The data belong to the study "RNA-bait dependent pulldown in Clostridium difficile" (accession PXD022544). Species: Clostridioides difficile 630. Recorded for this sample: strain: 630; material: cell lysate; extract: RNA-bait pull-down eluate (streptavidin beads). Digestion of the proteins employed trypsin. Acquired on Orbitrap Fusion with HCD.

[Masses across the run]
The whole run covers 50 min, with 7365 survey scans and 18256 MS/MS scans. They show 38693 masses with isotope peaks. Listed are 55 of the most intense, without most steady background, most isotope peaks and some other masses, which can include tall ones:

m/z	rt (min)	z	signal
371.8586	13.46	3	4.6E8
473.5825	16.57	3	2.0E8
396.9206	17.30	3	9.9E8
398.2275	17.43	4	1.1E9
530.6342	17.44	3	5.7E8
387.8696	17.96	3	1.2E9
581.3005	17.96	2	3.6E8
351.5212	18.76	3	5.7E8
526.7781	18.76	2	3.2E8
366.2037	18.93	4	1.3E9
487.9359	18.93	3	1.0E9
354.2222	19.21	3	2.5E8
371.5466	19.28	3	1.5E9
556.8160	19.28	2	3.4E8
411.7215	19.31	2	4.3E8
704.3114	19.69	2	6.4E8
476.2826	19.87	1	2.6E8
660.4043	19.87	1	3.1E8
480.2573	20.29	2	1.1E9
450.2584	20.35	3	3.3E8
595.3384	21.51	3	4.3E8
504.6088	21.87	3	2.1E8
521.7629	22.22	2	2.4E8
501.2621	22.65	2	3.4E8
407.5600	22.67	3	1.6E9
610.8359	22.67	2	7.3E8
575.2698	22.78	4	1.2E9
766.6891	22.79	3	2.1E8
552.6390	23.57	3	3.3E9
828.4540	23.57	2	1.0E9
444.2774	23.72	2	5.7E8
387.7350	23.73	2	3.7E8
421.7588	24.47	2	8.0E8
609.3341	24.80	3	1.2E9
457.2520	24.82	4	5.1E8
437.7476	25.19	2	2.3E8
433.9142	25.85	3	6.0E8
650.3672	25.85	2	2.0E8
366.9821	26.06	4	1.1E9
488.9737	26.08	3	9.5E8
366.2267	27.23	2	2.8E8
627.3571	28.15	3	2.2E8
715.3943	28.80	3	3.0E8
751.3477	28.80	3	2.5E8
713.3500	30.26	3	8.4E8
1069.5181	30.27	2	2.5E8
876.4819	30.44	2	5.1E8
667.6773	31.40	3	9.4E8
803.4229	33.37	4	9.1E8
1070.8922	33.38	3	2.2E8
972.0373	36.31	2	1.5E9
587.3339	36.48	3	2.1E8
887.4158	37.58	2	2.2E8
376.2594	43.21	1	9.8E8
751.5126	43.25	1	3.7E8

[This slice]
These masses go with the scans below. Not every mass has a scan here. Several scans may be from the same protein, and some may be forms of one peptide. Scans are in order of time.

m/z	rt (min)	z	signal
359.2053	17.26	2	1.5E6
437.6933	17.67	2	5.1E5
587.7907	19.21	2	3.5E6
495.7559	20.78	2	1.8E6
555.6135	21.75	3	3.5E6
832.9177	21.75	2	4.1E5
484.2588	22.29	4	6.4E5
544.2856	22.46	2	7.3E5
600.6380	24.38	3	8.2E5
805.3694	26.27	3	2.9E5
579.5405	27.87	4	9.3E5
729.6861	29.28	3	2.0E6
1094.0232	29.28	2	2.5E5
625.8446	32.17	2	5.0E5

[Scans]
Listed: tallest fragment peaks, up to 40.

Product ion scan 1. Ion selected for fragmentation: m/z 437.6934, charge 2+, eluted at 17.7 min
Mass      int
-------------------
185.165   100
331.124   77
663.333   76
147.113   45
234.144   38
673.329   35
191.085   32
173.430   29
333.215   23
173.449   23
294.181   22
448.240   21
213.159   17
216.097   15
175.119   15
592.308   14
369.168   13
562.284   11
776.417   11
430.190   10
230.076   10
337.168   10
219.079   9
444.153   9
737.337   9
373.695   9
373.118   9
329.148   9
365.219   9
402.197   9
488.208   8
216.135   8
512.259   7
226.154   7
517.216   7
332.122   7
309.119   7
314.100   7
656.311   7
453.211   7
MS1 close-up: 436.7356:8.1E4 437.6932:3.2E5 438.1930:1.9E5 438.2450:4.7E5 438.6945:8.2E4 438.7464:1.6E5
Assignment: M[Oxidation]AGSM[Oxidation]AFK
Estimated confidence: confident
From: Elongation factor G (fusA, Q18CF4)
Peak identities:
mz,ion
147.11,y1
191.09,a2
219.08,b2
294.18,y2
365.22,y3
512.26,y4
592.31,y6-CH4SO
656.31,y6

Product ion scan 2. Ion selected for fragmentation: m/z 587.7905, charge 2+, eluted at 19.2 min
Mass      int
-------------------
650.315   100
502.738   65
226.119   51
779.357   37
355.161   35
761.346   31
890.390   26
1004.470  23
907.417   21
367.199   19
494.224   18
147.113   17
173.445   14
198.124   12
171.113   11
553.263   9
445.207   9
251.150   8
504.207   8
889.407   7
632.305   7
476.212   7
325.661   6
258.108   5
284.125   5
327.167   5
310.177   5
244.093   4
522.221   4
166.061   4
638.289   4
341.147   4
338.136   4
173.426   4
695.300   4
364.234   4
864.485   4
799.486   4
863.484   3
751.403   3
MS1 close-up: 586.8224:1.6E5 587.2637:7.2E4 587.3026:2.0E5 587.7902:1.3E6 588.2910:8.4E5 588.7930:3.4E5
Assignment: VAPQEPGEGYK
Estimated confidence: confident
From: Elongation factor G (fusA, Q18CF4)
Peak identities:
mz,ion
147.11,y1
171.11,b2
198.12,int(PQ-CO)
226.12,int(PQ)
244.09,int(GEG)
258.11,int(QE)
284.13,int(EPG)
310.18,y2
325.66,y6²⁺
341.15,int(PGEG)
355.16,int(PQE)
367.20,y3
445.21,y8-H2O²⁺
494.22,y9-NH3²⁺
502.74,y9²⁺
504.21,int(PGEGY)
553.26,y5
632.31,y6-H2O
650.32,y6
761.35,y7-H2O
779.36,y7
889.41,y8-H2O
890.39,y8-NH3
907.42,y8
1004.47,y9

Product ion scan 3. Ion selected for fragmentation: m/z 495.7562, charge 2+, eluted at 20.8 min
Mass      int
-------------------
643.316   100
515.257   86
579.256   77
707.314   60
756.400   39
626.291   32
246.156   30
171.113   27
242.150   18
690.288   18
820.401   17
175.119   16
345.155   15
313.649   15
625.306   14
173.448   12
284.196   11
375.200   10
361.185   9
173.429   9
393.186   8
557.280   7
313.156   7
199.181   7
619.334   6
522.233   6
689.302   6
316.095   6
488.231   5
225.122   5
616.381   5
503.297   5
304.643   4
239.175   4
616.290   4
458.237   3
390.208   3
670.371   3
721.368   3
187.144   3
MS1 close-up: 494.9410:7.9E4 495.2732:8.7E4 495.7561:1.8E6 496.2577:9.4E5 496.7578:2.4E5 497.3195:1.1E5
Assignment: GLIQGM[Oxidation]EAR
Estimated confidence: confident
From: Elongation factor G (fusA, Q18CF4)
Peak identities:
mz,ion
171.11,b2
175.12,y1
242.15,int(IQ)
246.16,y2
284.20,b3
345.16,y6-H2O²⁺
375.20,y3
458.24,y8-H2O²⁺
515.26,y5-CH4SO
522.23,y4
579.26,y5
643.32,y6-CH4SO
689.30,y6-H2O
690.29,y6-NH3
707.31,y6
756.40,y7-CH4SO
820.40,y7

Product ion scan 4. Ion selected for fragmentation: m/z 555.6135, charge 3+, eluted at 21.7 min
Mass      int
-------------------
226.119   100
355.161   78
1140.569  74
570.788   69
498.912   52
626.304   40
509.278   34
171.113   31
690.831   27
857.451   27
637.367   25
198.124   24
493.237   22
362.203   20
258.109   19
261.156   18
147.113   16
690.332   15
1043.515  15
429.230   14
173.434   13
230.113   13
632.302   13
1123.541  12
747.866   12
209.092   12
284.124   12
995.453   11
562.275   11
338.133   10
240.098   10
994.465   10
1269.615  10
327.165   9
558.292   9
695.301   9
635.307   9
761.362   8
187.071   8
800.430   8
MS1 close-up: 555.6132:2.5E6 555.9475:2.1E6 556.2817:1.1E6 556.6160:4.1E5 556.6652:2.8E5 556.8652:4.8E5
Relative to scan 2, the neutral mass is about 490.25 Da heavier. Recurring here: that scan's b2 and y1. Moved by the same mass, divided by the ion's charge: that scan's y2 to 800.43 (y6 here), y3 to 857.45 (y7 here), y5 to 1043.52 (y9 here), y6 to 1140.57 (y10 here), y6²⁺ to 570.79 (y10²⁺ here).
Assignment: VAPQEPGEGYKFTNK
Estimated confidence: confident
From: Elongation factor G (fusA, Q18CF4)
Peak identities:
mz,ion
147.11,y1
171.11,b2
187.07,int(GE)
198.12,int(PQ-CO)
226.12,int(PQ)
230.11,int(QE-CO)
240.10,int(QE-H2O)
258.11,int(QE)
261.16,y2
284.12,int(EPG)
355.16,int(PQE)
362.20,y3
429.23,y7²⁺
498.91,y13³⁺
562.28,y10-NH3²⁺
570.79,y10²⁺
626.30,y11-H2O²⁺
632.30,int(PGEGYK)
635.31,y11²⁺
637.37,y5
690.33,y12-H2O²⁺
690.83,y12-NH3²⁺
747.87,y13²⁺
800.43,y6
857.45,y7
1043.52,y9
1123.54,y10-NH3
1140.57,y10
1269.62,y11

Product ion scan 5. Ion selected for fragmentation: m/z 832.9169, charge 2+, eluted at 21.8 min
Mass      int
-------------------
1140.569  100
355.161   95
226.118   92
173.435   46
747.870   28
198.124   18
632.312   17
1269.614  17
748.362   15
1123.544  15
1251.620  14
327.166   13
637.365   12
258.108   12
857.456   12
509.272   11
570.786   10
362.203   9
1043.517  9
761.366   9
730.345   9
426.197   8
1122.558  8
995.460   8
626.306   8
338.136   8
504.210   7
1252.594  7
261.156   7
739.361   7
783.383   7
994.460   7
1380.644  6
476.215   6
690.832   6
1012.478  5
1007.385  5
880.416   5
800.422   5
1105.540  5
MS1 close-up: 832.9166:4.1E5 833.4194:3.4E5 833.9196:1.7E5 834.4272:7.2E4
The same neutral mass as scan 4, at another charge and at about the same time. Recurring here: scan 4's y3, y5, y7, y9, y10, y10²⁺, y11 and y13²⁺.
Assignment: VAPQEPGEGYKFTNK
Estimated confidence: confident
From: Elongation factor G (fusA, Q18CF4)
Peak identities:
mz,ion
198.12,int(PQ-CO)
226.12,int(PQ)
258.11,int(QE)
261.16,y2
355.16,int(PQE)
362.20,y3
426.20,int(APQE)
504.21,int(PGEGY)
509.27,y4
570.79,y10²⁺
626.31,y11-H2O²⁺
637.37,y5
690.83,y12-NH3²⁺
747.87,y13²⁺
783.38,y14²⁺
857.46,y7
1043.52,y9
1122.56,y10-H2O
1123.54,y10-NH3
1140.57,y10
1252.59,y11-NH3
1269.61,y11
1380.64,y12-NH3

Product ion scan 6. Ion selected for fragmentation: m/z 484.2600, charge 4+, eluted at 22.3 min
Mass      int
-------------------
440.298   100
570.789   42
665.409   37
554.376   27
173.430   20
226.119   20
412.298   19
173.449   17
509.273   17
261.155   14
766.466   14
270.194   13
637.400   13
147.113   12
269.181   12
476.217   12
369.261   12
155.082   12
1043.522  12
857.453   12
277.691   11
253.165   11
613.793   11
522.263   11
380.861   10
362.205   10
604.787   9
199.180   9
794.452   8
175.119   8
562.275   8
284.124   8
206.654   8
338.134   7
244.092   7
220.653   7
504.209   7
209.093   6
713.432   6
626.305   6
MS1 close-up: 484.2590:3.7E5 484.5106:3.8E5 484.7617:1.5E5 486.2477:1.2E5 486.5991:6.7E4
Relative to scan 5, this peptide measures about 269.19 Da heavier. Recurring here: scan 5's y2, y3, y4, y7, y9 and y10²⁺.
Assignment: IRVAPQEPGEGYKFTNK
Estimated confidence: confident
From: Elongation factor G (fusA, Q18CF4)
Peak identities:
mz,ion
147.11,y1
155.08,int(PG)
220.65,b4²⁺
226.12,int(PQ)
244.09,int(GEG)
253.17,b2-NH3
261.16,y2
269.18,b5²⁺
270.19,b2
284.12,int(EPG)
362.21,y3
369.26,b3
380.86,y10³⁺
440.30,b4
504.21,int(PGEGY)
509.27,y4
522.26,y9²⁺
562.28,y10-NH3²⁺
570.79,y10²⁺
626.31,y11-H2O²⁺
665.41,b6
794.45,b7
857.45,y7
1043.52,y9

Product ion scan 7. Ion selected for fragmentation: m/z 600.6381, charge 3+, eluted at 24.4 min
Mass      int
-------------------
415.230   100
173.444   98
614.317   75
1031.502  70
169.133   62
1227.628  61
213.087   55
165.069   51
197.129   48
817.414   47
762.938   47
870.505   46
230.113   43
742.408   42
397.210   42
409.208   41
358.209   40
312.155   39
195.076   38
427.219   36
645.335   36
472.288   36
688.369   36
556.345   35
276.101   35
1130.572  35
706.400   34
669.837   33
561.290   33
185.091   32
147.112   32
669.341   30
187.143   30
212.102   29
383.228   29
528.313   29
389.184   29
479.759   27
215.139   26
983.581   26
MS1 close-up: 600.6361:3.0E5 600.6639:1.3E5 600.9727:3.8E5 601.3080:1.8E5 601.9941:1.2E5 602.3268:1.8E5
Assignment: ETITQPVDVEYKYSK
Estimated confidence: confident
From: Elongation factor G (fusA, Q18CF4)
Peak identities:
mz,ion
147.11,y1
213.09,b2-H2O
312.16,int(PVD)
397.21,y3
409.21,y6²⁺
427.22,b4-H2O
614.32,y10²⁺
669.34,y11-H2O²⁺
669.84,y11-NH3²⁺
688.37,y5
817.41,y6
1031.50,y8
1130.57,y9
1227.63,y10

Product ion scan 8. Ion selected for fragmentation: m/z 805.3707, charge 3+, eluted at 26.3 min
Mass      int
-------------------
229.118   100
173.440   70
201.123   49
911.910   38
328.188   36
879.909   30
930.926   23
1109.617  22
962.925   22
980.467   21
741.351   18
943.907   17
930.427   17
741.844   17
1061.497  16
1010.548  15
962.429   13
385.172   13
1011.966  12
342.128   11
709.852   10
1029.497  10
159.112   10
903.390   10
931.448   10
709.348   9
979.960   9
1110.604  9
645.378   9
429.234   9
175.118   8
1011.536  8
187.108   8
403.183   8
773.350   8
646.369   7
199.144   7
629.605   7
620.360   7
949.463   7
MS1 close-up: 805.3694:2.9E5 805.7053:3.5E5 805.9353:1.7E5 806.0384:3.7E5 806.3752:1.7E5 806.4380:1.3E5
Assignment: VEVVTPEDYM[Oxidation]GDVM[Oxidation]GDLNSRR
Estimated confidence: fairly confident
From: Elongation factor G (fusA, Q18CF4)
Peak identities:
mz,ion
175.12,y1
201.12,a2
229.12,b2
328.19,b3
342.13,int(PED)
429.23,int(EVVT)
645.38,y5
773.35,y13²⁺
911.91,y16-CH4SO²⁺
943.91,y16²⁺

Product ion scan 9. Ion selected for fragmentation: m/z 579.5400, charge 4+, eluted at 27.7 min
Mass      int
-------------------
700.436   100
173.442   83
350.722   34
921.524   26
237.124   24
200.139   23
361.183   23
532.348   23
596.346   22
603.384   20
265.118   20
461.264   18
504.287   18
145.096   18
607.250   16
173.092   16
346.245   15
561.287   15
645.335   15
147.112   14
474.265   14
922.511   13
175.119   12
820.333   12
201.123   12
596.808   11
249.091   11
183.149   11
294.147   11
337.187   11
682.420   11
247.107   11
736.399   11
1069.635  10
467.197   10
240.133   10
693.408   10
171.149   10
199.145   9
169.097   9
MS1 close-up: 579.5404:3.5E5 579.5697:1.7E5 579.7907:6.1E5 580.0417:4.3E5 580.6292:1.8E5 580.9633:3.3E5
Assignment: ATYTM[Oxidation]IFDHYEQVPASVAKK
Estimated confidence: fairly confident
From: Elongation factor G (fusA, Q18CF4)
Peak identities:
mz,ion
145.10,a2
147.11,y1
173.09,b2
346.25,y3
350.72,y7²⁺
532.35,y5
603.38,y6
682.42,y7-H2O
700.44,y7

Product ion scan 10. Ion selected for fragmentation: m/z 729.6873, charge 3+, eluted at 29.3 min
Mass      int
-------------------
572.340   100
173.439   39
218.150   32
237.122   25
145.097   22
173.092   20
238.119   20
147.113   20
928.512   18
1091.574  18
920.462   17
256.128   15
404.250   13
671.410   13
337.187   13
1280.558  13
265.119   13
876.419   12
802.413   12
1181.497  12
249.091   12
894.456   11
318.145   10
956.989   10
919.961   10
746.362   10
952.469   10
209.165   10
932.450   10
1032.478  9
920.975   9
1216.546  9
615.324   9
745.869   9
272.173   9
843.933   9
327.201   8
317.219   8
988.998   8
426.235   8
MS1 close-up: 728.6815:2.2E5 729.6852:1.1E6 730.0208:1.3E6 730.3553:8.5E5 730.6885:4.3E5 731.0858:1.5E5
Against scan 9, the neutral mass is about 128.09 Da lighter. Shared peaks include that scan's b2 and y1. Moved by the same mass: that scan's y3 to 218.15 (y2 here), y5 to 404.25 (y4 here), y7 to 572.34 (y6 here).
Assignment: ATYTM[Oxidation]IFDHYEQVPASVAK
Estimated confidence: confident
From: Elongation factor G (fusA, Q18CF4)
Peak identities:
mz,ion
145.10,a2
147.11,y1
173.09,b2
218.15,y2
237.12,int(TY-CO)
238.12,int(PAS-H2O)
249.09,int(TM[Oxidation])
256.13,int(PAS)
265.12,int(TY)
317.22,y3
318.15,b3-H2O
327.20,y7-H2O²⁺
404.25,y4
426.24,int(PASVA)
572.34,y6
671.41,y7
745.87,y13²⁺
802.41,y14²⁺
928.51,y9
1032.48,b9-CH4SO
1091.57,y10

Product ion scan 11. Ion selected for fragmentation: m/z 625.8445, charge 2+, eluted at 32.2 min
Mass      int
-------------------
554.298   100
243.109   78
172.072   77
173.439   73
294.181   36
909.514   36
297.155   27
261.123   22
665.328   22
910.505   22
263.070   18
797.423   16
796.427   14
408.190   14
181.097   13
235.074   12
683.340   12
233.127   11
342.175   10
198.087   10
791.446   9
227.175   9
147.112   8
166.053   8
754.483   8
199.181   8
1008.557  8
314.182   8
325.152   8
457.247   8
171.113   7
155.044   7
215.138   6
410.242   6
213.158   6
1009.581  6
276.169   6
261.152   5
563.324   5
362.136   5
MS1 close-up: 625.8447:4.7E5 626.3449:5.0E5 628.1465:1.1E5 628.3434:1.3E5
Assignment: GNAVLLEPYFK
Estimated confidence: confident
From: Elongation factor G (fusA, Q18CF4)
Peak identities:
mz,ion
147.11,y1
155.04,b2-NH3
171.11,int(AV)
172.07,b2
199.18,int(LL-CO)
213.16,int(VL)
227.18,int(LL)
233.13,int(PY-CO)
243.11,b3
261.12,int(PY)
276.17,y2-H2O
294.18,y2
314.18,a4
325.15,b4-NH3
342.18,b4
408.19,int(PYF)
457.25,y3
554.30,y4
665.33,y5-H2O
683.34,y5
796.43,y6
909.51,y7
1008.56,y8

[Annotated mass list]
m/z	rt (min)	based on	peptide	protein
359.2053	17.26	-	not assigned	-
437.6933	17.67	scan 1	M[Oxidation]AGSM[Oxidation]AFK	fusA
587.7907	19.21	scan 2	VAPQEPGEGYK	fusA
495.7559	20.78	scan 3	GLIQGM[Oxidation]EAR	fusA
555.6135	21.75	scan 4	VAPQEPGEGYKFTNK	fusA
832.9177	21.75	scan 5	VAPQEPGEGYKFTNK	fusA
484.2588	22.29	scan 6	IRVAPQEPGEGYKFTNK	fusA
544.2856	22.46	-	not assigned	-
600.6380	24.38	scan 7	ETITQPVDVEYKYSK	fusA
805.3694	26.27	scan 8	VEVVTPEDYM[Oxidation]GDVM[Oxidation]GDLNSRR	fusA
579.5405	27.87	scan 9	ATYTM[Oxidation]IFDHYEQVPASVAKK	fusA
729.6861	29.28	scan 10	ATYTM[Oxidation]IFDHYEQVPASVAK	fusA
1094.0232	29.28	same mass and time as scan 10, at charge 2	ATYTM[Oxidation]IFDHYEQVPASVAK	fusA
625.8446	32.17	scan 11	GNAVLLEPYFK	fusA

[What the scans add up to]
- Scans 1, 2, 3, 4, 5, 6, 7, 8, 9, 10 and 11: 10 peptides of Elongation factor G (fusA, Q18CF4). These scans cover residues 482-496, 509-525, 581-588, 594-634 and 664-683 of its 688 residues.